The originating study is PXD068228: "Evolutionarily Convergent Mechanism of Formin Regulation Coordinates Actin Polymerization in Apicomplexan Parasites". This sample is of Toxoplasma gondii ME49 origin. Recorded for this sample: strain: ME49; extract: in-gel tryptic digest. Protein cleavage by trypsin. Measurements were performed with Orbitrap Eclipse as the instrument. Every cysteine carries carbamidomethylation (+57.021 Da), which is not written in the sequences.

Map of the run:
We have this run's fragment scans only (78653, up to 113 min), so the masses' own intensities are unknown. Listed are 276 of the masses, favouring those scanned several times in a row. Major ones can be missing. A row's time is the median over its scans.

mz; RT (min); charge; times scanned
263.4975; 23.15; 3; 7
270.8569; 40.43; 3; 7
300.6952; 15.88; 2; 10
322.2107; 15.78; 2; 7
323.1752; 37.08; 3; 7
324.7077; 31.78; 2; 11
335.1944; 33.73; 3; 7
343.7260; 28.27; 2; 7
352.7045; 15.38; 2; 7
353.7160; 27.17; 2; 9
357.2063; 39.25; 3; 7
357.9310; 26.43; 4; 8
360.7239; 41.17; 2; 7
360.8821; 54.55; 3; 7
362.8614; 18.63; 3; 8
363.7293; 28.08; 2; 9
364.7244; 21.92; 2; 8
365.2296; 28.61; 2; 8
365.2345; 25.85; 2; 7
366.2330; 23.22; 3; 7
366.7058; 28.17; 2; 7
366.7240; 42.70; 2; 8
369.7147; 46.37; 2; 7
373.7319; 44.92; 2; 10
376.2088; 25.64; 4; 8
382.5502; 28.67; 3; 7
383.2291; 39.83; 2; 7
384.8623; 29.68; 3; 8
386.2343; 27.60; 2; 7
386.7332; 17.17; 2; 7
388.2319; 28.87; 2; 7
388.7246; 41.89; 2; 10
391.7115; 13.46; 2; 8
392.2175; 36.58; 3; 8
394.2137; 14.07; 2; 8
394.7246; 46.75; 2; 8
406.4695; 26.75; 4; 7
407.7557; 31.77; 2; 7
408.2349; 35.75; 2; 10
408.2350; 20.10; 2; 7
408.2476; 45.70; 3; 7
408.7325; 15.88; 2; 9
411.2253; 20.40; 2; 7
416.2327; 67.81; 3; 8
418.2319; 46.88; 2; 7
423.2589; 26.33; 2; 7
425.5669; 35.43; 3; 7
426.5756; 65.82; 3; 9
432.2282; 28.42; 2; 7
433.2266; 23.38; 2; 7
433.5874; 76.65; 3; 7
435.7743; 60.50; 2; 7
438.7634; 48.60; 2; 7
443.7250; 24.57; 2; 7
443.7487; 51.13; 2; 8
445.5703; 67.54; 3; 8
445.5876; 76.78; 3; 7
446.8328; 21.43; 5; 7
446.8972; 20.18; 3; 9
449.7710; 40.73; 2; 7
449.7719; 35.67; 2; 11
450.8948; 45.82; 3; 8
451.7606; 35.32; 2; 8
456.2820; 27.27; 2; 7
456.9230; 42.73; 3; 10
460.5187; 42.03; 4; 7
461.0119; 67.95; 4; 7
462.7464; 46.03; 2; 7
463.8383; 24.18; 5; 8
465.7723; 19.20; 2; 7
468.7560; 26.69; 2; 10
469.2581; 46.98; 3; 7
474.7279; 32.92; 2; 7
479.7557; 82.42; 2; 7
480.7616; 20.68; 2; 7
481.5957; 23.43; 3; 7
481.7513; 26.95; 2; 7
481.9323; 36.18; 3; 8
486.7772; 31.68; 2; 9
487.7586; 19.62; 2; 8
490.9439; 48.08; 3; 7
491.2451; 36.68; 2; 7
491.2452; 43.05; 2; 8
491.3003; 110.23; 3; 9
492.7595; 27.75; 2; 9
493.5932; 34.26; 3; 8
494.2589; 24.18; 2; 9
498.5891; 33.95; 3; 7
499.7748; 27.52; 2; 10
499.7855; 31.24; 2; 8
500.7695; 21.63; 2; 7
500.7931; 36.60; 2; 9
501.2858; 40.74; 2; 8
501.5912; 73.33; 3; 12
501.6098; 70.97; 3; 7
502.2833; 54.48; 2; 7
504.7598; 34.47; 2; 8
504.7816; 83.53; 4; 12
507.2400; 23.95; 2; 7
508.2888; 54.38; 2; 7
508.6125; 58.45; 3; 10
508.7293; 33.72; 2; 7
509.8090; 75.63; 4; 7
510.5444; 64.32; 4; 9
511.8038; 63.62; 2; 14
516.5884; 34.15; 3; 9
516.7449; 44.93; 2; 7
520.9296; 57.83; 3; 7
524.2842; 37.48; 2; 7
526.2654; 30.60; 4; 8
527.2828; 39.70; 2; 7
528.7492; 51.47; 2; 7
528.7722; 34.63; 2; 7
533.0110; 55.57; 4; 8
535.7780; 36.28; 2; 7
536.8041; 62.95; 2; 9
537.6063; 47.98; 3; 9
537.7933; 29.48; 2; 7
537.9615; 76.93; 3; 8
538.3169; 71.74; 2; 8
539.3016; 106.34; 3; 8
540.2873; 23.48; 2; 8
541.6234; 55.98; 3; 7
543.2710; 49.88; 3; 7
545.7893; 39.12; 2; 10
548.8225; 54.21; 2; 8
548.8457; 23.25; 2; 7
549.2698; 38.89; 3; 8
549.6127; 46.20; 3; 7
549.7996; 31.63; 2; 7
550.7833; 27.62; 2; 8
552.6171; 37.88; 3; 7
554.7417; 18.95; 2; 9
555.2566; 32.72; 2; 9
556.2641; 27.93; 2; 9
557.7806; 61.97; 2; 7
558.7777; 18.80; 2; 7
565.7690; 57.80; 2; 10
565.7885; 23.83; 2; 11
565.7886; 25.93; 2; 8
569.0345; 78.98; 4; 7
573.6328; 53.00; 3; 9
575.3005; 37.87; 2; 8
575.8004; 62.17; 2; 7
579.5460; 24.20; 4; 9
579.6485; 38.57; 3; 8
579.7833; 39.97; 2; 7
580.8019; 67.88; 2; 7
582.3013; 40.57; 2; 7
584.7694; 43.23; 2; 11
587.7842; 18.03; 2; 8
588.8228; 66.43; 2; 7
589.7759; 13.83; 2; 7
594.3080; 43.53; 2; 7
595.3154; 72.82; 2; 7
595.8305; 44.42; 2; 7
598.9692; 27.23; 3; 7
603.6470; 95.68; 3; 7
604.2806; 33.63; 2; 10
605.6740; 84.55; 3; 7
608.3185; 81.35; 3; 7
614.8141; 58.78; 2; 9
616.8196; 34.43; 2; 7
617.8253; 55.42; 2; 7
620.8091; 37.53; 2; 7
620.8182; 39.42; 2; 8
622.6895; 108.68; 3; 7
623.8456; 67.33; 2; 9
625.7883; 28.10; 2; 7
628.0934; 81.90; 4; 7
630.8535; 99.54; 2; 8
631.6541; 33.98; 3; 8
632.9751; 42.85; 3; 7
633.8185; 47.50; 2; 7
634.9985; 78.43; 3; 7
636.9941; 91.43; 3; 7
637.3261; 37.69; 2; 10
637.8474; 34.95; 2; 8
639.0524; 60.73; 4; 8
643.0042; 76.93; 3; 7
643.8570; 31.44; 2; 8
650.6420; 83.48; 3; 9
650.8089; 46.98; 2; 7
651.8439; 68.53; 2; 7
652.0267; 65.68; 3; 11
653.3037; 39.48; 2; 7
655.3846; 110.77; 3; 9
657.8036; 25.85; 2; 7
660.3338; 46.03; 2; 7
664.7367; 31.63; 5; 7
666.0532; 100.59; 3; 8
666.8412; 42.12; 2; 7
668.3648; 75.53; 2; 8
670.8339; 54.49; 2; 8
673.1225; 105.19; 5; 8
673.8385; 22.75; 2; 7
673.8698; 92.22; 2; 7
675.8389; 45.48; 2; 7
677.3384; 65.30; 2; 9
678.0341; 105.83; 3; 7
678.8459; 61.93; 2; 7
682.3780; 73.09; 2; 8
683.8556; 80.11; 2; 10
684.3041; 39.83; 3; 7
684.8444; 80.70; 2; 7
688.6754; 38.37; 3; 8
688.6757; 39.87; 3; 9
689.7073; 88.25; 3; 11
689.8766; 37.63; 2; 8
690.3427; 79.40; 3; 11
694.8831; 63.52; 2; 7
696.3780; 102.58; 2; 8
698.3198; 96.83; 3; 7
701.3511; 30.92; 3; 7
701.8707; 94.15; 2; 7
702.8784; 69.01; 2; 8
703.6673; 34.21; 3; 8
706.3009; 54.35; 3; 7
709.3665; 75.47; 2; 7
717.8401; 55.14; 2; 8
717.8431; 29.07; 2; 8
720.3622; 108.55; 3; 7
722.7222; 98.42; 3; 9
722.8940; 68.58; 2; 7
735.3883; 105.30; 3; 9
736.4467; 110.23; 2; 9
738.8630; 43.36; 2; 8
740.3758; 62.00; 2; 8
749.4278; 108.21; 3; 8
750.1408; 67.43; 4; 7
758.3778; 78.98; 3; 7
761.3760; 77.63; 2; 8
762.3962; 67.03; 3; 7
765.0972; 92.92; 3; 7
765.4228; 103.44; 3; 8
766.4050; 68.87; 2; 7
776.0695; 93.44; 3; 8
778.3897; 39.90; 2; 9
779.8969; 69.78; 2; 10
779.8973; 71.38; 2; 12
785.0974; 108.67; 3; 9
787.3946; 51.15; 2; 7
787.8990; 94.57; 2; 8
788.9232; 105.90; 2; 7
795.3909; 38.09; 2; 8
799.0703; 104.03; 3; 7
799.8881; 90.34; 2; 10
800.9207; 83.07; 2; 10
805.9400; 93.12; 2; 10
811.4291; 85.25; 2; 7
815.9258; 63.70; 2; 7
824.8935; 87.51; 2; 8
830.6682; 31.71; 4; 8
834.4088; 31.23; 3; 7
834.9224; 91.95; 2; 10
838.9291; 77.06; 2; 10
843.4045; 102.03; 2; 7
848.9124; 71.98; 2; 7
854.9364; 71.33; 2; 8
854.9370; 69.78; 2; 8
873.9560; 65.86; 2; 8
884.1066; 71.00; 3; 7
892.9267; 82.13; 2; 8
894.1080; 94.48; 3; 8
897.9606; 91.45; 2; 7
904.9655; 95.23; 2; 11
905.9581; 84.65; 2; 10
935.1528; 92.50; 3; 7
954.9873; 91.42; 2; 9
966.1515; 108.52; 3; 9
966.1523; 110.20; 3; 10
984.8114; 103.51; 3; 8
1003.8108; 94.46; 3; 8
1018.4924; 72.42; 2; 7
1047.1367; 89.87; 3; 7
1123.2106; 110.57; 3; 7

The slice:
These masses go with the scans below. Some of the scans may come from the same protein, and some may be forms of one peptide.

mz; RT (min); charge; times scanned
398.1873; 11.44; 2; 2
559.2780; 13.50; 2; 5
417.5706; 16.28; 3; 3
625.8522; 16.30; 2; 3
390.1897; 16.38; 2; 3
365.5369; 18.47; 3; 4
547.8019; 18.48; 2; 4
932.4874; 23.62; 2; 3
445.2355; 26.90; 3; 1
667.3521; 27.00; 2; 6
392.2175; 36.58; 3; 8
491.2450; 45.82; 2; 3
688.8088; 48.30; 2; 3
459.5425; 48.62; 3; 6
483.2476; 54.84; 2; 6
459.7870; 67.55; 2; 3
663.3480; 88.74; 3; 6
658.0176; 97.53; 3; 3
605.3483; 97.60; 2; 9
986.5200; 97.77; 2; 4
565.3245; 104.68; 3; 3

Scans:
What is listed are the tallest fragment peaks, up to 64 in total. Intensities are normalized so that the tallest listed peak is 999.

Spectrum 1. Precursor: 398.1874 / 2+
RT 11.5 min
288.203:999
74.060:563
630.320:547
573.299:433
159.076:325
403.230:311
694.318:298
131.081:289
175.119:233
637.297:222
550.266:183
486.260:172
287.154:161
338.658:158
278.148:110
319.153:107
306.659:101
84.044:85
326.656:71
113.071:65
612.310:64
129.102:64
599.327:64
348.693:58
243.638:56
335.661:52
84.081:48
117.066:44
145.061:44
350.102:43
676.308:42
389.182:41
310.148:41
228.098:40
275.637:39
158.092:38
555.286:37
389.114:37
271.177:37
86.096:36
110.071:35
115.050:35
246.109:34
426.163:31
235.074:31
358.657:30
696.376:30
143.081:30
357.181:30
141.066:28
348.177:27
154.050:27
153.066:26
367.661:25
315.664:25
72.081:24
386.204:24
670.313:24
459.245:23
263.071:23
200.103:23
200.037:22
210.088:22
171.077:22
Best match: TGSM(+15.99)DLR
Probability: 0.99
From: Myosin-A (O00934)
Fragment assignments:
74.06,a1
86.10,immonium L/I
117.07,int GS-CO
131.08,a2
141.07,b2-H2O
145.06,int GS
158.09,y1-NH3
159.08,b2
175.12,y1
228.10,b3-H2O
235.07,int SM(+15.99)
243.64,y4-CH4SO++
246.11,b3
263.07,int M(+15.99)D
271.18,y2-NH3
275.64,y4++
287.15,y5-CH4SO++
288.20,y2
310.15,y5-H2O++
319.15,y5++
338.66,y6-H2O++
350.10,int SM(+15.99)D
386.20,y3-NH3
389.18,precursor-H2O++
403.23,y3
550.27,y4
573.30,y5-CH4SO
630.32,y6-CH4SO
637.30,y5
676.31,y6-H2O
694.32,y6

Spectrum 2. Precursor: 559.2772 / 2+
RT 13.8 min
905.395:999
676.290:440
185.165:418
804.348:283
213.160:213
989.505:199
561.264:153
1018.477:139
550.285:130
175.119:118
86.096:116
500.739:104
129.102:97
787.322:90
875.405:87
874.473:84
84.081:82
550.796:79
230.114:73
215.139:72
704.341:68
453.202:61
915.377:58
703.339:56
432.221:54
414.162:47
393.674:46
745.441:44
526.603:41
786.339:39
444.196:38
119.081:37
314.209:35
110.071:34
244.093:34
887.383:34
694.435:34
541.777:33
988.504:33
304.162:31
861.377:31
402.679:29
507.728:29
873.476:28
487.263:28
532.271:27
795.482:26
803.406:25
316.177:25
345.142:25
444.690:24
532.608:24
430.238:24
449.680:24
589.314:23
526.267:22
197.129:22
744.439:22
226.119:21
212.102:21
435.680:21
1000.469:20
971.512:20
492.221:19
Best match: VLTQDEQER
Probability: 0.99
From: Myosin-A (O00934)
Fragment assignments:
86.10,immonium L/I
175.12,y1
185.17,a2
197.13,int LT-H2O
212.10,int TQ-H2O
213.16,b2
215.14,int LT
230.11,int TQ
244.09,int QD
304.16,y2
314.21,b3
345.14,int TQD
393.67,y6-H2O++
402.68,y6++
432.22,y3
444.20,y7-H2O++
444.69,y7-NH3++
453.20,y7++
500.74,y8-H2O++
561.26,y4
676.29,y5
786.34,y6-H2O
787.32,y6-NH3
804.35,y6
887.38,y7-H2O
905.40,y7
1000.47,y8-H2O
1018.48,y8

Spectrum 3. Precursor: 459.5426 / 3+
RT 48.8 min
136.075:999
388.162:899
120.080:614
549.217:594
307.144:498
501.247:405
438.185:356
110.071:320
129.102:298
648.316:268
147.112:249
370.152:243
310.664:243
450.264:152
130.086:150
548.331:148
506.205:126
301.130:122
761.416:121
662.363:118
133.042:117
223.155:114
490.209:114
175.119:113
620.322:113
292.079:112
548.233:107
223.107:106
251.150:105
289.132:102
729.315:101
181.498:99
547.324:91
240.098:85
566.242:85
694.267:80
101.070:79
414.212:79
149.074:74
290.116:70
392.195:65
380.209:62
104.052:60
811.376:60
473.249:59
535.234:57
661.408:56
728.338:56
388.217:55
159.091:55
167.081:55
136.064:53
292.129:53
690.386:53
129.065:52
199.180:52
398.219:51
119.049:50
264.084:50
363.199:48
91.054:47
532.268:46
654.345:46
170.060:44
Best match: SYHIFYQMCK
Probability: 0.99
From: Myosin-A (O00934)
Fragment assignments:
101.07,immonium Q
104.05,immonium M
110.07,immonium H
120.08,immonium F
129.10,y1-H2O
130.09,y1-NH3
133.04,immonium C(cam)
136.08,immonium Y
147.11,y1
223.11,a2
223.16,int HI-CO
251.15,int HI
264.08,int MC-CO
289.13,y2-H2O
290.12,y2-NH3
292.08,int MC
292.13,int YQ
301.13,int YH
307.14,y2
370.15,b3-H2O
388.16,b3
398.22,int HIF
414.21,int YHI
438.19,y3
473.25,a4
501.25,b4
548.23,y4-H2O
549.22,y4-NH3
566.24,y4
620.32,a5
648.32,b5
729.32,y5
811.38,b6

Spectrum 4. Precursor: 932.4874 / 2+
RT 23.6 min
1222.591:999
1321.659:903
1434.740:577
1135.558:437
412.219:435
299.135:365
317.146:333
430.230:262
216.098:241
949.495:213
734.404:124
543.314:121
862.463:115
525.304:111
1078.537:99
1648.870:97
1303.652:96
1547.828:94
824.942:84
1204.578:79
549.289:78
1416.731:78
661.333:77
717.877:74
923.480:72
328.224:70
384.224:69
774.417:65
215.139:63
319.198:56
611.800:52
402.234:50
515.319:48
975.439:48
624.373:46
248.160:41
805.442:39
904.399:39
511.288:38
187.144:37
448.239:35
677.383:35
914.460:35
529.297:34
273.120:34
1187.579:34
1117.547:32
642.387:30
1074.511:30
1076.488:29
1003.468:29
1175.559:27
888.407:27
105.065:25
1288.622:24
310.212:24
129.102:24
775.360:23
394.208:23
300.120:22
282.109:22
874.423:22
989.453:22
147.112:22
Best match: SQTIIVSGESGAGKTEATK
Probability: 0.99
From: Myosin-A (O00934)
Fragment assignments:
129.10,y1-H2O
147.11,y1
187.14,int TI-CO
215.14,int TI
216.10,b2
248.16,y2
273.12,int SGAG
299.14,b3-H2O
300.12,b3-NH3
310.21,int TII-H2O
317.15,b3
319.20,y3
328.22,int TII
402.23,a4
412.22,b4-H2O
430.23,b4
448.24,y4
515.32,a5
525.30,b5-H2O
543.31,b5
549.29,y5
611.80,y13++
624.37,b6-H2O
642.39,b6
661.33,y14++
677.38,y6
717.88,y15++
734.40,y7
774.42,y16++
805.44,y8
824.94,y17++
862.46,y9
923.48,precursor-H2O++
949.50,y10
1078.54,y11
1117.55,y12-H2O
1135.56,y12
1187.58,b13
1204.58,y13-H2O
1222.59,y13
1303.65,y14-H2O
1321.66,y14
1416.73,b15
1434.74,y15
1547.83,y16
1648.87,y17

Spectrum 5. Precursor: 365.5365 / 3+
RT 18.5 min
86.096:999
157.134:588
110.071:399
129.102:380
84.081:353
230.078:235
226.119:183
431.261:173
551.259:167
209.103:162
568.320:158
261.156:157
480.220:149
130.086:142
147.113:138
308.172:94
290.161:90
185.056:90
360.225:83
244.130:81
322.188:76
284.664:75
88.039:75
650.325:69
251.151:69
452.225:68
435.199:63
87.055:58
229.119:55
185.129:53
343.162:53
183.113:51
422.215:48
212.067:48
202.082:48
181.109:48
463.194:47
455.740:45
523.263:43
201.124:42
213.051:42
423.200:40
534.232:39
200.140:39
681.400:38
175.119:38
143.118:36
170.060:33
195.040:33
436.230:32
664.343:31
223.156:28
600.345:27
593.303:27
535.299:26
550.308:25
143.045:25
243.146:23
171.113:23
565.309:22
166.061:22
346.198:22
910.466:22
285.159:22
Best match: ALDNLHAVNK
Probability: 0.99
From: Myosin-A (O00934)
Fragment assignments:
84.08,immonium K-NH3
86.10,immonium L/I
87.06,immonium N
88.04,immonium D
110.07,immonium H
129.10,y1-H2O
130.09,y1-NH3
143.12,int AV-CO
147.11,y1
157.13,a2
171.11,int AV
181.11,int HA-CO
185.13,b2
201.12,int LD-CO
202.08,int DN-CO
209.10,int HA
223.16,int LH-CO
229.12,int LD
230.08,int DN
243.15,y2-H2O
244.13,y2-NH3
251.15,int LH
261.16,y2
284.66,y5++
285.16,int AVN
308.17,int HAV
322.19,int LHA
343.16,int LDN
360.23,y3
422.22,int HAVN
431.26,y4
436.23,int NLHA
455.74,y8++
480.22,int DNLH
568.32,y5
664.34,b6
681.40,y6
910.47,y8

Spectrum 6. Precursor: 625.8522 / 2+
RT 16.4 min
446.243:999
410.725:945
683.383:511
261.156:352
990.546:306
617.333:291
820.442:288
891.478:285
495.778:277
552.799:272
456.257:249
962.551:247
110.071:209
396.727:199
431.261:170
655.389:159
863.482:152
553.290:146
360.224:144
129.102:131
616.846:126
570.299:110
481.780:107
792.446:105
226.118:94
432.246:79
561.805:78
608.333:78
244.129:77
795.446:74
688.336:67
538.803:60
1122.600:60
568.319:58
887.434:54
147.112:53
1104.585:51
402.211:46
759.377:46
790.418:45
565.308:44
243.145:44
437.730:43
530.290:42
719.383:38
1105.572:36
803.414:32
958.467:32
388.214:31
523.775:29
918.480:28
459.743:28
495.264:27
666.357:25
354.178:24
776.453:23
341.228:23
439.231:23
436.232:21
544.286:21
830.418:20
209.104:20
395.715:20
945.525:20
Against scan 5, the neutral mass is about 156.10 Da heavier. Recurring here: that scan's y1, y2, y3, y4 and y5. Shifted by that mass: scan 5's b2 to 341.23 (b3 here), b6 to 820.44 (b7 here).
Best match: RALDNLHAVNK
Probability: 0.99
From: Myosin-A (O00934)
Fragment assignments:
110.07,immonium H
129.10,y1-H2O
147.11,y1
209.10,int HA
243.15,y2-H2O
244.13,y2-NH3
261.16,y2
341.23,b3
360.22,y3
402.21,b7-NH3++
410.73,b7++
431.26,y4
436.23,int NLHA
437.73,b8-NH3++
439.23,b4-NH3
446.24,b8++
456.26,b4
495.78,b9++
544.29,b10-NH3++
552.80,b10++
568.32,y5
570.30,b5
616.85,precursor-H2O++
617.33,precursor-NH3++
655.39,a6
666.36,b6-NH3
683.38,b6
792.45,a7
795.45,y7
803.41,b7-NH3
820.44,b7
863.48,a8
891.48,b8
962.55,a9
990.55,b9
1104.59,b10
Probable second peptide in the scan: KGPGGPAPGAQAGAAAGAGQER (3+, m/z 625.99): b7 565.31, y7 688.34, b9 719.38, y8 759.38, b10 790.42, y10 887.43, b11 918.48, y11 958.47

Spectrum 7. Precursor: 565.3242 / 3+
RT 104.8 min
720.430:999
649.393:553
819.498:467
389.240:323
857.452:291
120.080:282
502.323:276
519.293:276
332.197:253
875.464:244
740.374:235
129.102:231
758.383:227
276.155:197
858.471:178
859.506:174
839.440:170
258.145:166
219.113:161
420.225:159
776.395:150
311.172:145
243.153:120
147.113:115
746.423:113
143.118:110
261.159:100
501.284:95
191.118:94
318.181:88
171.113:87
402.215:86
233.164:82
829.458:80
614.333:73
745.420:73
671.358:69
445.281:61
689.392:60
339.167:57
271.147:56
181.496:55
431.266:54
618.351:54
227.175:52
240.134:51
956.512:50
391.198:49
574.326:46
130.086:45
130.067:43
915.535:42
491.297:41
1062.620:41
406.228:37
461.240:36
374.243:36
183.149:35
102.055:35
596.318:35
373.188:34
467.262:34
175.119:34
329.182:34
Best match: EGGIKFGSVVAFLLEK
Probability: 0.99
From: Myosin-A (O00934)
Fragment assignments:
102.06,a1
120.08,immonium F
129.10,y1-H2O
130.07,y2-NH3++
130.09,y1-NH3
143.12,int GI-CO
147.11,y1
171.11,int GI
191.12,int AF-CO
219.11,int AF
227.18,int LL
233.16,int FL-CO
243.15,y4-NH3++
258.15,y2-H2O
261.16,int FL
276.16,y2
318.18,int VAF
332.20,int AFL
339.17,b4-H2O
374.24,int FLL
389.24,y3
391.20,int FGSV
420.23,int KFGS
431.27,int VAFL
445.28,int AFLL
467.26,b5-H2O
502.32,y4
614.33,b6-H2O
649.39,y5
671.36,b7-H2O
720.43,y6
758.38,b8-H2O
776.40,b8
819.50,y7
857.45,b9-H2O
875.46,b9
956.51,b10-H2O
1062.62,y10

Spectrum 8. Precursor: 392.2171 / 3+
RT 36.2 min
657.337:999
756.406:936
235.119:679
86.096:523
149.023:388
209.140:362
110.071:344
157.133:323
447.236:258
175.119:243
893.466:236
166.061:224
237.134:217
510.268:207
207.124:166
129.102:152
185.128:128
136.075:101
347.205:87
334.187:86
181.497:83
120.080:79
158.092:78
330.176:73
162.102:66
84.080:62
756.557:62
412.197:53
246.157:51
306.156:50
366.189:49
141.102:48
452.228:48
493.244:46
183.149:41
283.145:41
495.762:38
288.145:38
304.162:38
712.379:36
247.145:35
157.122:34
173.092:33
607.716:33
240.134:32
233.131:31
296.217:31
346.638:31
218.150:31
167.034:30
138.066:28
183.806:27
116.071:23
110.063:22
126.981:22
Best match: LAPHVFYTAR
Probability: 0.99
From: Myosin-A (O00934)
Fragment assignments:
86.10,immonium L/I
110.07,immonium H
120.08,immonium F
136.08,immonium Y
157.13,a2
158.09,y1-NH3
173.09,int TA
175.12,y1
185.13,b2
207.12,int PH-CO
209.14,int HV-CO
235.12,int PH
237.13,int HV
246.16,y2
247.15,int VF
306.16,int APH
330.18,y3-NH3
334.19,int PHV
347.21,y3
447.24,y7++
493.24,y4-NH3
495.76,y8++
510.27,y4
657.34,y5
756.41,y6
893.47,y7

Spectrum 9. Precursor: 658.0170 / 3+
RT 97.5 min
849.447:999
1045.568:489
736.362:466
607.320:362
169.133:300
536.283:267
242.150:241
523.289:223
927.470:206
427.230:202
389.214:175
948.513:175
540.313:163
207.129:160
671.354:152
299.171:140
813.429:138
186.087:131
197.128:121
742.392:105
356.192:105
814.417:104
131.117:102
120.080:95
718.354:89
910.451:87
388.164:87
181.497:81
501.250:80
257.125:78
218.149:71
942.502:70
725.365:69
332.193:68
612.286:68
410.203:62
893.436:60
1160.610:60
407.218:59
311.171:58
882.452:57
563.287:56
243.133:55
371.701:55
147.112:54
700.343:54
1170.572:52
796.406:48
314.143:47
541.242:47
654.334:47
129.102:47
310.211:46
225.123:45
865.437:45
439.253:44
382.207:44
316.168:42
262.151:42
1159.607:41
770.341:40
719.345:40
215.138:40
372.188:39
Best match: IQNAIMAANPVLEAFGNAK
Probability: 0.99
From: Myosin-A (O00934)
Fragment assignments:
120.08,immonium F
129.10,y1-H2O
147.11,y1
169.13,int PV-CO
186.09,int NA
197.13,int PV
215.14,int LE-CO
218.15,y2
225.12,b2-NH3
242.15,b2
243.13,int LE
257.13,int AAN
299.17,int NAI
310.21,int PVL
311.17,int NPV
316.17,int AIM
332.19,y3
356.19,b3
372.19,y4-NH3
382.21,int ANPV
388.16,int MAAN
389.21,y4
410.20,b4-NH3
427.23,b4
439.25,int PVLE
523.29,y10++
536.28,y5
540.31,b5
607.32,y6
654.33,b6-NH3
671.35,b6
718.35,y7-H2O
725.37,b7-NH3
736.36,y7
742.39,b7
796.41,b8-NH3
813.43,b8
849.45,y8
910.45,b9-NH3
927.47,b9
948.51,y9
1045.57,y10
1159.61,y11

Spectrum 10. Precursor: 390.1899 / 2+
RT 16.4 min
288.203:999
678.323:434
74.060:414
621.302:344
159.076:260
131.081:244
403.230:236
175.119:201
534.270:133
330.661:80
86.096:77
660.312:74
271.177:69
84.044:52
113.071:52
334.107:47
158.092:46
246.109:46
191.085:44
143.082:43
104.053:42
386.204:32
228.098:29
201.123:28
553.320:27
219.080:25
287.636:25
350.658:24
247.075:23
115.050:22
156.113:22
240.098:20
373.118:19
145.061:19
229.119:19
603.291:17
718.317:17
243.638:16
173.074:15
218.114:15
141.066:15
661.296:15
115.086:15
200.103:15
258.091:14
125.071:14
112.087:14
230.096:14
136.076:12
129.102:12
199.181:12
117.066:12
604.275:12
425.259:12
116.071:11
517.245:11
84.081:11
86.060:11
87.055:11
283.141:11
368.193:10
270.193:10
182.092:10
Against scan 1, this peptide measures about 16.00 Da lighter. The peaks in common include that scan's b2, b3, y1, y2 and y3. Shifted by that mass: scan 1's y4 to 534.27, y5 to 621.30, y6 to 678.32.
Best match: TGSMDLR
Probability: 0.99
From: Myosin-A (O00934)
Fragment assignments:
74.06,a1
86.10,immonium L/I
104.05,immonium M
112.09,immonium R-NH3
117.07,int GS-CO
131.08,a2
141.07,b2-H2O
145.06,int GS
158.09,y1-NH3
159.08,b2
175.12,y1
191.09,int SM-CO
201.12,int DL-CO
218.11,a3
219.08,int SM
228.10,b3-H2O
229.12,int DL
246.11,b3
247.08,int MD
270.19,y2-H2O
271.18,y2-NH3
288.20,y2
330.66,y6-H2O++
334.11,int SMD
386.20,y3-NH3
403.23,y3
517.25,y4-NH3
534.27,y4
603.29,y5-H2O
604.28,y5-NH3
621.30,y5
660.31,y6-H2O
661.30,y6-NH3
678.32,y6

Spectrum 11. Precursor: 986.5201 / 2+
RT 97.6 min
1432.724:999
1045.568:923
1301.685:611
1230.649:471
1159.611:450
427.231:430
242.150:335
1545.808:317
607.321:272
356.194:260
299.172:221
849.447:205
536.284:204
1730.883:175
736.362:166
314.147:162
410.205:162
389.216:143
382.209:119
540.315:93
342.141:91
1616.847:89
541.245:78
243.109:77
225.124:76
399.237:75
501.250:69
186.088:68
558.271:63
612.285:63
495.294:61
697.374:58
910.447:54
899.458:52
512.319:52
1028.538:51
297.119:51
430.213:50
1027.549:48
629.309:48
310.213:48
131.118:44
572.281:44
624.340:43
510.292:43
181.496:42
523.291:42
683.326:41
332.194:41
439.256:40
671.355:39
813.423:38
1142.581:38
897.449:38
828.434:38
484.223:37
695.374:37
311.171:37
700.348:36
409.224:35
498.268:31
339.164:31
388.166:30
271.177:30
The same neutral mass as scan 9, at another charge and at about the same time. Recurring here: that scan's y4, y5, y6, y7, y8, y10, y10++ and y11.
Best match: IQNAIMAANPVLEAFGNAK
Probability: 0.99
From: Myosin-A (O00934)
Fragment assignments:
186.09,int NA
225.12,b2-NH3
242.15,b2
243.11,int QN
299.17,int NAI
310.21,int PVL
311.17,int NPV
314.15,int QNA
332.19,y3
339.16,b3-NH3
356.19,b3
382.21,int ANPV
388.17,int MAAN
389.22,y4
399.24,a4
409.22,b4-H2O
410.21,b4-NH3
427.23,b4
430.21,int NAIM
439.26,int PVLE
510.29,int PVLEA
512.32,a5
523.29,y10++
536.28,y5
540.32,b5
607.32,y6
671.36,b6
736.36,y7
813.42,b8
849.45,y8
910.45,b9-NH3
1027.55,y10-H2O
1028.54,y10-NH3
1045.57,y10
1142.58,y11-NH3
1159.61,y11
1230.65,y12
1301.69,y13
1432.72,y14
1545.81,y15
1616.85,y16
1730.88,y17

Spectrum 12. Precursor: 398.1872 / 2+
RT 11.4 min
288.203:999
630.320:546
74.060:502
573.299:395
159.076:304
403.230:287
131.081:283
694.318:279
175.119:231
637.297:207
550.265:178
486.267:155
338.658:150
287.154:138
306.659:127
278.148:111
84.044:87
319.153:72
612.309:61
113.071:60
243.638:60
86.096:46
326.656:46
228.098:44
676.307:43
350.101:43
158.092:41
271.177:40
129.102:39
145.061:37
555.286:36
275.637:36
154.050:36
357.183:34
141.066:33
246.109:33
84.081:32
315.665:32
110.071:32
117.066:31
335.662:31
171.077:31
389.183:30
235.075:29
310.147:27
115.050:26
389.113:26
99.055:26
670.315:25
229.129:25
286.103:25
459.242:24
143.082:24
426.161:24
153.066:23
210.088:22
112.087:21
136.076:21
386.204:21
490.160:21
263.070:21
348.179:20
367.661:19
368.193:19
Same precursor as scan 1 and at about the same time. Shared peaks include scan 1's y1, y2, y3, y4, y4++, y5, y5++ and y6.
Best match: TGSM(+15.99)DLR
Probability: 0.99
From: Myosin-A (O00934)
Fragment assignments:
74.06,a1
86.10,immonium L/I
112.09,immonium R-NH3
117.07,int GS-CO
131.08,a2
141.07,b2-H2O
145.06,int GS
158.09,y1-NH3
159.08,b2
175.12,y1
228.10,b3-H2O
235.08,int SM(+15.99)
243.64,y4-CH4SO++
246.11,b3
263.07,int M(+15.99)D
271.18,y2-NH3
275.64,y4++
287.15,y5-CH4SO++
288.20,y2
310.15,y5-H2O++
319.15,y5++
338.66,y6-H2O++
350.10,int SM(+15.99)D
386.20,y3-NH3
389.18,precursor-H2O++
403.23,y3
486.27,y4-CH4SO
490.16,b5-H2O
550.27,y4
573.30,y5-CH4SO
630.32,y6-CH4SO
637.30,y5
676.31,y6-H2O
694.32,y6

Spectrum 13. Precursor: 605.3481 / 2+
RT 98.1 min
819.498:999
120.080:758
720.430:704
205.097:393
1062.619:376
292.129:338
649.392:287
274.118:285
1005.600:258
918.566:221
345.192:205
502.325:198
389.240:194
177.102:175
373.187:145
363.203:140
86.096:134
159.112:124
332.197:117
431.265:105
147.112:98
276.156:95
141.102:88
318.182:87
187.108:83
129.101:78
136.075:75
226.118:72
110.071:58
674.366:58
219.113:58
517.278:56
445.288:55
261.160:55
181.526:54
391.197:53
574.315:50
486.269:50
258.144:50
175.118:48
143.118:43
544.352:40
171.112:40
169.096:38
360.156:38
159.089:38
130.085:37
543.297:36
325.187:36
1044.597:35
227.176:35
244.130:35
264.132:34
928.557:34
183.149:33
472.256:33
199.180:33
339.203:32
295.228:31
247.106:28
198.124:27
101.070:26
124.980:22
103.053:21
Against scan 7, this peptide measures about 484.27 Da lighter. Recurring here: that scan's y1, y2, y3, y4, y5, y6, y7 and y10. Moved by the same mass: scan 7's b8 to 292.13 (b3 here), b9 to 391.20 (b4 here).
Best match: FGSVVAFLLEK
Probability: 0.99
From: Myosin-A (O00934)
Fragment assignments:
86.10,immonium L/I
120.08,immonium F
129.10,y1-H2O
130.09,y1-NH3
143.12,int VA-CO
147.11,y1
159.11,int SV-CO
169.10,int SV-H2O
171.11,int VA
177.10,a2
187.11,int SV
199.18,int LL-CO
205.10,b2
219.11,int AF
226.12,int GSV-H2O
227.18,int LL
244.13,int GSV
258.14,y2-H2O
261.16,int FL
264.13,a3
274.12,b3-H2O
276.16,y2
292.13,b3
318.18,int VAF
332.20,int AFL
363.20,a4
373.19,b4-H2O
389.24,y3
391.20,b4
431.27,int VAFL
472.26,b5-H2O
502.33,y4
543.30,b6-H2O
649.39,y5
720.43,y6
819.50,y7
918.57,y8
1005.60,y9
1062.62,y10

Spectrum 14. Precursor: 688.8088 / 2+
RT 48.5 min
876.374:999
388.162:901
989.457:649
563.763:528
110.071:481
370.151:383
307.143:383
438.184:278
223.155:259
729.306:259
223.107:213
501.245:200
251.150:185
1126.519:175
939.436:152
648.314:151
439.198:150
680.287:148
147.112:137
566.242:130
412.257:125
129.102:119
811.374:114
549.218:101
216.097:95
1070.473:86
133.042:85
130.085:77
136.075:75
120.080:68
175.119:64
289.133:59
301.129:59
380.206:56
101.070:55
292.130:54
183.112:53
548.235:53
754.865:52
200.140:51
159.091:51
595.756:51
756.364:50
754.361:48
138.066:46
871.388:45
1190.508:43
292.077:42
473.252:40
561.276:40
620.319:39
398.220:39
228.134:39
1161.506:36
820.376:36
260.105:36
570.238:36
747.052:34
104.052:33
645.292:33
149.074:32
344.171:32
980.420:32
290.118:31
Same neutral mass as scan 3, at another charge and at about the same time. Shared peaks include scan 3's b4, b5, b6, y1, y2, y3, y4 and y5.
Best match: SYHIFYQMCK
Probability: 0.99
From: Myosin-A (O00934)
Fragment assignments:
101.07,immonium Q
104.05,immonium M
110.07,immonium H
120.08,immonium F
129.10,y1-H2O
130.09,y1-NH3
133.04,immonium C(cam)
136.08,immonium Y
147.11,y1
223.11,a2
223.16,int HI-CO
251.15,int HI
260.11,int QM
289.13,y2-H2O
290.12,y2-NH3
292.08,int MC
292.13,int YQ
301.13,int YH
307.14,y2
370.15,b3-H2O
388.16,b3
398.22,int HIF
438.18,y3
439.20,int FYQ
473.25,a4
501.25,b4
548.24,y4-H2O
549.22,y4-NH3
563.76,y8++
566.24,y4
570.24,int FYQM
620.32,a5
645.29,y9++
648.31,b5
729.31,y5
811.37,b6
876.37,y6
939.44,b7
989.46,y7
1070.47,b8
1126.52,y8

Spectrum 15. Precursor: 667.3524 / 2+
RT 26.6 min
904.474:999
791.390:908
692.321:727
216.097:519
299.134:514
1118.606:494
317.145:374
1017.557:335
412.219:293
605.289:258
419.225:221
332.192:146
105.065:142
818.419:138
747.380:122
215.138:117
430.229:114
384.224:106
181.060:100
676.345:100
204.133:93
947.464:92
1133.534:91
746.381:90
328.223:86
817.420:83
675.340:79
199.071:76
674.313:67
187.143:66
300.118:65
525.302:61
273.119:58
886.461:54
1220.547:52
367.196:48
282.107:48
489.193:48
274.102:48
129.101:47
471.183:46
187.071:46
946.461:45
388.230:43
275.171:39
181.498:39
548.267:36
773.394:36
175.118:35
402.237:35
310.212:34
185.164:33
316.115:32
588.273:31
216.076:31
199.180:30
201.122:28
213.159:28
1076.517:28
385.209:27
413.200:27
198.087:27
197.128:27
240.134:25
Against scan 4, this peptide measures about 530.27 Da lighter. Recurring here: scan 4's b2, b3 and b4. Moved by the same mass: scan 4's y7 to 204.13 (y2 here), y8 to 275.17 (y3 here), y9 to 332.19 (y4 here), y10 to 419.23 (y5 here), y11 to 548.27 (y6 here).
Best match: SQTIIVSGESGAGK
Probability: 0.99
From: Myosin-A (O00934)
Fragment assignments:
129.10,y1-H2O
185.16,int IV-CO
187.07,int GE
187.14,int TI-CO
197.13,int TI-H2O
198.09,b2-H2O
199.07,b2-NH3
204.13,y2
213.16,int IV
215.14,int TI
216.10,b2
273.12,int SGAG
274.10,int SGE
275.17,y3
299.13,b3-H2O
300.12,b3-NH3
310.21,int TII-H2O
317.15,b3
328.22,int TII
332.19,y4
402.24,a4
412.22,b4-H2O
413.20,b4-NH3
419.23,y5
430.23,b4
525.30,b5-H2O
548.27,y6
605.29,y7
674.31,y8-H2O
692.32,y8
791.39,y9
886.46,y10-H2O
904.47,y10
1017.56,y11
1118.61,y12
Probable second peptide in the scan: LSGEEAASAEAAAR (2+, m/z 666.82): y1 175.12, b2 201.12, y4 388.23, y7 675.34, y8 746.38, y9 817.42, y10 946.46

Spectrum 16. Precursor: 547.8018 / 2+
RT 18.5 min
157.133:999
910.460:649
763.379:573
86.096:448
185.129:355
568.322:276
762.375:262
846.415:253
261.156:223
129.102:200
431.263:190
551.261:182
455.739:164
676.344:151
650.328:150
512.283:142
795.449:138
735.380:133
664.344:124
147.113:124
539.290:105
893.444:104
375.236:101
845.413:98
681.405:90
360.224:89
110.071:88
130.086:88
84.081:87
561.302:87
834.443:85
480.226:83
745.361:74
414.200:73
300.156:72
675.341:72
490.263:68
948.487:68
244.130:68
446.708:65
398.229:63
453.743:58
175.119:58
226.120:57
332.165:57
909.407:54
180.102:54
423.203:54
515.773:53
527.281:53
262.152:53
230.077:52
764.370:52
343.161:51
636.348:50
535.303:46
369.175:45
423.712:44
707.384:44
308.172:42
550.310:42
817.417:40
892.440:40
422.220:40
The same neutral mass as scan 5, at another charge and at about the same time. Shared peaks include scan 5's b6, y1, y2, y3, y4, y5, y6 and y8++.
Best match: ALDNLHAVNK
Probability: 0.99
From: Myosin-A (O00934)
Fragment assignments:
84.08,immonium K-NH3
86.10,immonium L/I
110.07,immonium H
129.10,y1-H2O
130.09,y1-NH3
147.11,y1
157.13,a2
185.13,b2
230.08,int DN
244.13,y2-NH3
261.16,y2
300.16,b3
308.17,int HAV
343.16,int LDN
360.22,y3
398.23,y7++
414.20,b4
431.26,y4
455.74,y8++
512.28,y9++
527.28,b5
539.29,precursor-NH3++
568.32,y5
636.35,a6
664.34,b6
681.41,y6
707.38,a7
735.38,b7
795.45,y7
817.42,b8-NH3
834.44,b8
893.44,y8-NH3
948.49,b9
Probable second peptide in the scan: ALM(+15.99)SNADLSR (2+, m/z 547.27): y1 175.12, y2 262.15, b3 332.17, y3 375.24, y4 490.26, y5 561.30, y6 675.34, y7 762.38, y8 909.41

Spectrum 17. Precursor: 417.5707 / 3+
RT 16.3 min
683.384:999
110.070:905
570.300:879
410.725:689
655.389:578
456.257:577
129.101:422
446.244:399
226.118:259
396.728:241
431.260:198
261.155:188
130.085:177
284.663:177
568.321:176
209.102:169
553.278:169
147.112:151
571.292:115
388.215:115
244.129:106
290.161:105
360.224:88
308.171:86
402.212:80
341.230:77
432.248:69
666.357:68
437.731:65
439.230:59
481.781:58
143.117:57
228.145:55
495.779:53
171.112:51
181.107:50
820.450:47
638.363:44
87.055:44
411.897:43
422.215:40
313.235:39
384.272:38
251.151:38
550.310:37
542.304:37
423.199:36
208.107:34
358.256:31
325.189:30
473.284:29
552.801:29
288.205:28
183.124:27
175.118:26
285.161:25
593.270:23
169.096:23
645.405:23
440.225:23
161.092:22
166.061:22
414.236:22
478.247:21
Same neutral mass as scan 6, at another charge and at about the same time. The peaks in common include scan 6's b8++, b9++, b10++, y1, y2, y3, y4 and y5.
Best match: RALDNLHAVNK
Probability: 0.99
From: Myosin-A (O00934)
Fragment assignments:
87.06,immonium N
110.07,immonium H
129.10,y1-H2O
130.09,y1-NH3
143.12,int AV-CO
147.11,y1
171.11,int AV
181.11,int HA-CO
209.10,int HA
228.15,b2
244.13,y2-NH3
251.15,int LH
261.16,y2
284.66,y5++
308.17,int HAV
313.24,a3
341.23,b3
360.22,y3
402.21,b7-NH3++
410.73,b7++
411.90,precursor-NH3+++
414.24,y4-NH3
422.22,int HAVN
431.26,y4
437.73,b8-NH3++
439.23,b4-NH3
446.24,b8++
456.26,b4
495.78,b9++
542.30,a5
552.80,b10++
553.28,b5-NH3
568.32,y5
570.30,b5
655.39,a6
666.36,b6-NH3
683.38,b6
820.45,b7

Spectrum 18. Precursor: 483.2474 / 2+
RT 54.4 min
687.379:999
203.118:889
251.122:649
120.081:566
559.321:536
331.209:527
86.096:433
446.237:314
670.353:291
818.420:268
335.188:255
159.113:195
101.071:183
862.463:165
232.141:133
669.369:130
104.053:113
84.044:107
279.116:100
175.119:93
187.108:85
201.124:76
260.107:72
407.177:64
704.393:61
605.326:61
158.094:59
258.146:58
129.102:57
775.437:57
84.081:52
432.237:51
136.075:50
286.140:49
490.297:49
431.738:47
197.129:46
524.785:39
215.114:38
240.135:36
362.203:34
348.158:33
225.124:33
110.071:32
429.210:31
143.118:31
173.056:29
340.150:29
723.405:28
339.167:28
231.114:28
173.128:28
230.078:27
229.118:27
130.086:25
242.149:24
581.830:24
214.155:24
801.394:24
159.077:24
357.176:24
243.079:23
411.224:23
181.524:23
Best match: FMQLDVGR
Probability: 0.99
From: Myosin-A (O00934)
Fragment assignments:
84.04,immonium Q-NH3
86.10,immonium L/I
101.07,immonium Q
104.05,immonium M
120.08,immonium F
158.09,y1-NH3
175.12,y1
201.12,int LD-CO
214.16,int QL-CO
215.11,y2-NH3
229.12,int LD
232.14,y2
242.15,int QL
251.12,a2
260.11,int MQ
279.12,b2
331.21,y3
335.19,y6-H2O++
357.18,int QLD
407.18,b3
429.21,y4-NH3
446.24,y4
559.32,y5
669.37,y6-H2O
670.35,y6-NH3
687.38,y6
801.39,y7-NH3
818.42,y7

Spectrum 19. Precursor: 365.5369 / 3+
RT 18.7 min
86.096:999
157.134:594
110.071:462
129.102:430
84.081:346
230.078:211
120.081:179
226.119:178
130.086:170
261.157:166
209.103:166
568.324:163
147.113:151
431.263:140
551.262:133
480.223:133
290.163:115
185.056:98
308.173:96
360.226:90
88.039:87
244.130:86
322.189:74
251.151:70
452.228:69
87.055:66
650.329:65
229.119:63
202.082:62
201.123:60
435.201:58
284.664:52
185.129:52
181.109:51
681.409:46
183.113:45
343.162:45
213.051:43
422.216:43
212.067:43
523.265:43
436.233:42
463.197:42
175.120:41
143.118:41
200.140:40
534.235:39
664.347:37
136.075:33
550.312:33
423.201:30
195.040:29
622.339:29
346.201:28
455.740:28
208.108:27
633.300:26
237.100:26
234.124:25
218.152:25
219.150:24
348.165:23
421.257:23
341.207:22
The same neutral mass as scan 16, in a different charge state and at about the same time. Recurring here: scan 16's b6, y1, y2, y3, y4, y5, y6 and y8++.
Best match: ALDNLHAVNK
Probability: 0.99
From: Myosin-A (O00934)
Fragment assignments:
84.08,immonium K-NH3
86.10,immonium L/I
87.06,immonium N
88.04,immonium D
110.07,immonium H
129.10,y1-H2O
130.09,y1-NH3
147.11,y1
157.13,a2
181.11,int HA-CO
185.13,b2
201.12,int LD-CO
202.08,int DN-CO
209.10,int HA
229.12,int LD
230.08,int DN
244.13,y2-NH3
251.15,int LH
261.16,y2
284.66,y5++
308.17,int HAV
322.19,int LHA
341.21,y6++
343.16,int LDN
360.23,y3
421.26,int LHAV
422.22,int HAVN
431.26,y4
436.23,int NLHA
455.74,y8++
480.22,int DNLH
568.32,y5
664.35,b6
681.41,y6

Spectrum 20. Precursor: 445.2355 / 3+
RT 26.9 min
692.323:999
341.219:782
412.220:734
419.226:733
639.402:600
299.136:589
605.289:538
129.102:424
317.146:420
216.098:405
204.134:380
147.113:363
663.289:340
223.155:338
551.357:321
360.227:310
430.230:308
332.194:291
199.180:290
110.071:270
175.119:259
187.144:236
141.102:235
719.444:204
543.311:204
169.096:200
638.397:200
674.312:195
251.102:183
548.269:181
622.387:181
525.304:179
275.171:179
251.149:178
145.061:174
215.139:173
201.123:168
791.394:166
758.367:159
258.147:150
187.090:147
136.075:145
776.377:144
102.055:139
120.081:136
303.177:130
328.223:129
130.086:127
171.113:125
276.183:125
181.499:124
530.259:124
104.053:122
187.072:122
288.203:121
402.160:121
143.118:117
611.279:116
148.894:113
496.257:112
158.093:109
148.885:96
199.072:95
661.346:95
Same neutral mass as scan 15, in a different charge state and at about the same time. Shared peaks include that scan's y2, y3, y4, y5, y6, y7, y8 and y9.
Best match: SQTIIVSGESGAGK
Probability: 0.99
From: Myosin-A (O00934)
Fragment assignments:
102.06,immonium E
129.10,y1-H2O
130.09,y1-NH3
145.06,int SG
147.11,y1
187.07,int GE
187.14,int TI-CO
199.07,b2-NH3
204.13,y2
215.14,int TI
216.10,b2
258.15,y3-NH3
275.17,y3
299.14,b3-H2O
317.15,b3
328.22,int TII
332.19,y4
412.22,b4-H2O
419.23,y5
430.23,b4
525.30,b5-H2O
530.26,y6-H2O
543.31,b5
548.27,y6
605.29,y7
674.31,y8-H2O
692.32,y8
791.39,y9

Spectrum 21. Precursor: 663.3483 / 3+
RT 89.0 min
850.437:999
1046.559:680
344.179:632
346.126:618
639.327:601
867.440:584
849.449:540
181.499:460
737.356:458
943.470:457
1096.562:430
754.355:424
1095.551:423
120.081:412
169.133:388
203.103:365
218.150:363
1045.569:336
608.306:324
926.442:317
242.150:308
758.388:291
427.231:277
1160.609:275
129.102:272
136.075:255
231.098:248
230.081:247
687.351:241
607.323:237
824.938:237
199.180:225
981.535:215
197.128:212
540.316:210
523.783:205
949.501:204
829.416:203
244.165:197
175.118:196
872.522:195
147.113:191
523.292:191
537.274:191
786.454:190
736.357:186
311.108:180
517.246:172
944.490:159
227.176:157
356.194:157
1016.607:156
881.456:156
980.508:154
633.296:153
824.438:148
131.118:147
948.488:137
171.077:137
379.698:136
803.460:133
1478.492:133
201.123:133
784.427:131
Against scan 9, the neutral mass is about 15.99 Da heavier. Shared peaks include scan 9's b5, y1, y2, y6, y7, y8, y10 and y10++. Moved by the same mass: that scan's b6 to 687.35, b7 to 758.39, b9 to 943.47.
Best match: IQNAIM(+15.99)AANPVLEAFGNAK
Probability: 0.99
From: Myosin-A (O00934)
Fragment assignments:
120.08,immonium F
129.10,y1-H2O
147.11,y1
201.12,y2-NH3
218.15,y2
242.15,b2
356.19,b3
427.23,b4
523.29,y10++
540.32,b5
607.32,y6
687.35,b6
736.36,y7
758.39,b7
849.45,y8
926.44,b9-NH3
943.47,b9
1045.57,y10

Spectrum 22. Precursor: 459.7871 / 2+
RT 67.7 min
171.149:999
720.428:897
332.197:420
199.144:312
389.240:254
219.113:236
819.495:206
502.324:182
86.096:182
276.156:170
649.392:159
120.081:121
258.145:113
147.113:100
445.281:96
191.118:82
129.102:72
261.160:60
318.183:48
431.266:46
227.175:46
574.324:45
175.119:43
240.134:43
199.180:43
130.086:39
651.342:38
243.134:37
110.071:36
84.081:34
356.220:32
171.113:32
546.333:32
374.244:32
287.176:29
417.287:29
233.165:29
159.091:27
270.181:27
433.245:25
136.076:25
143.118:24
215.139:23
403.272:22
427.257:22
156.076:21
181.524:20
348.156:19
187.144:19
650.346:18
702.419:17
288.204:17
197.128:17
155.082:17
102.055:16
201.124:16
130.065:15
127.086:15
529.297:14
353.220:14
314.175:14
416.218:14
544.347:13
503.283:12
Compared with scan 13, this peptide measures about 291.12 Da lighter. The peaks in common include scan 13's y1, y2, y3, y4, y5, y6 and y7.
Best match: VVAFLLEK
Probability: 0.99
From: Myosin-A (O00934)
Fragment assignments:
84.08,immonium K-NH3
86.10,immonium L/I
102.06,immonium E
120.08,immonium F
129.10,y1-H2O
130.09,y1-NH3
143.12,int VA-CO
147.11,y1
171.11,int VA
171.15,a2
191.12,int AF-CO
199.14,b2
199.18,int LL-CO
215.14,int LE-CO
219.11,int AF
227.18,int LL
233.17,int FL-CO
243.13,int LE
258.15,y2-H2O
261.16,int FL
270.18,b3
276.16,y2
318.18,int VAF
332.20,int AFL
356.22,int LLE
374.24,int FLL
389.24,y3
431.27,int VAFL
445.28,int AFLL
502.32,y4
503.28,int FLLE
649.39,y5
702.42,y6-H2O
720.43,y6
819.50,y7

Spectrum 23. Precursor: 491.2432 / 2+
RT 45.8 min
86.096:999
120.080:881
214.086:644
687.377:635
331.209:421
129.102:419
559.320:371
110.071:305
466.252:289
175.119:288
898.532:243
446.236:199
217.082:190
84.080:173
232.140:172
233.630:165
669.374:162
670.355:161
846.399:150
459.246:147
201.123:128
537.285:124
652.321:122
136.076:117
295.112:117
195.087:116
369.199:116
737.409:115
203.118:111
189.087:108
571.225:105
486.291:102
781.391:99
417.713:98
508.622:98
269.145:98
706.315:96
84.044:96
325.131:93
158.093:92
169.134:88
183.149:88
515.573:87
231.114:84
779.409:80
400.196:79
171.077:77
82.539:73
Compared with scan 18, the neutral mass is about 15.99 Da heavier. Recurring here: scan 18's y1, y2, y3, y4, y5 and y6. Shifted by that mass: scan 18's b2 to 295.11.
Best match: FM(+15.99)QLDVGR
Probability: 0.99
From: Myosin-A (O00934)
Fragment assignments:
84.04,immonium Q-NH3
86.10,immonium L/I
120.08,immonium F
158.09,y1-NH3
175.12,y1
231.11,b2-CH4SO
232.14,y2
295.11,b2
331.21,y3
417.71,y7++
446.24,y4
459.25,precursor-CH4SO++
559.32,y5
669.37,y6-H2O
670.36,y6-NH3
687.38,y6

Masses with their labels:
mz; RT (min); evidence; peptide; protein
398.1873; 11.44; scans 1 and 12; TGSM(+15.99)DLR; Myosin-A (O00934)
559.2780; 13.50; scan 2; VLTQDEQER; Myosin-A (O00934)
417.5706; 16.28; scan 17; RALDNLHAVNK; Myosin-A (O00934)
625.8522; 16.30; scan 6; RALDNLHAVNK; Myosin-A (O00934)
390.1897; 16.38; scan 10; TGSMDLR; Myosin-A (O00934)
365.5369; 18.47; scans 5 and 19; ALDNLHAVNK; Myosin-A (O00934)
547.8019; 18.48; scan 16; ALDNLHAVNK; Myosin-A (O00934)
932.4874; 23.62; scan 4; SQTIIVSGESGAGKTEATK; Myosin-A (O00934)
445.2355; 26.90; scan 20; SQTIIVSGESGAGK; Myosin-A (O00934)
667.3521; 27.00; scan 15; SQTIIVSGESGAGK; Myosin-A (O00934)
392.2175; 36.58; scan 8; LAPHVFYTAR; Myosin-A (O00934)
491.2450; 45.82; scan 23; FM(+15.99)QLDVGR; Myosin-A (O00934)
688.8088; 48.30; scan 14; SYHIFYQMCK; Myosin-A (O00934)
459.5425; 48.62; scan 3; SYHIFYQMCK; Myosin-A (O00934)
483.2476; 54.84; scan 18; FMQLDVGR; Myosin-A (O00934)
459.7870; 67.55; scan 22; VVAFLLEK; Myosin-A (O00934)
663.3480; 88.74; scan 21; IQNAIM(+15.99)AANPVLEAFGNAK; Myosin-A (O00934)
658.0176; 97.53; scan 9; IQNAIMAANPVLEAFGNAK; Myosin-A (O00934)
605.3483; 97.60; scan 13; FGSVVAFLLEK; Myosin-A (O00934)
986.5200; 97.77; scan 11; IQNAIMAANPVLEAFGNAK; Myosin-A (O00934)
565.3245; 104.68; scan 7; EGGIKFGSVVAFLLEK; Myosin-A (O00934)

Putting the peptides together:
- Scans 1, 2, 3, 4, 5, 6, 7, 8, 9, 10, 11, 12, 13, 14, 15, 16, 17, 18, 19, 20, 21, 22 and 23: 13 peptides of Myosin-A (O00934). These scans cover residues 165-204, 215-240, 253-276 and 279-297 of its 831 residues.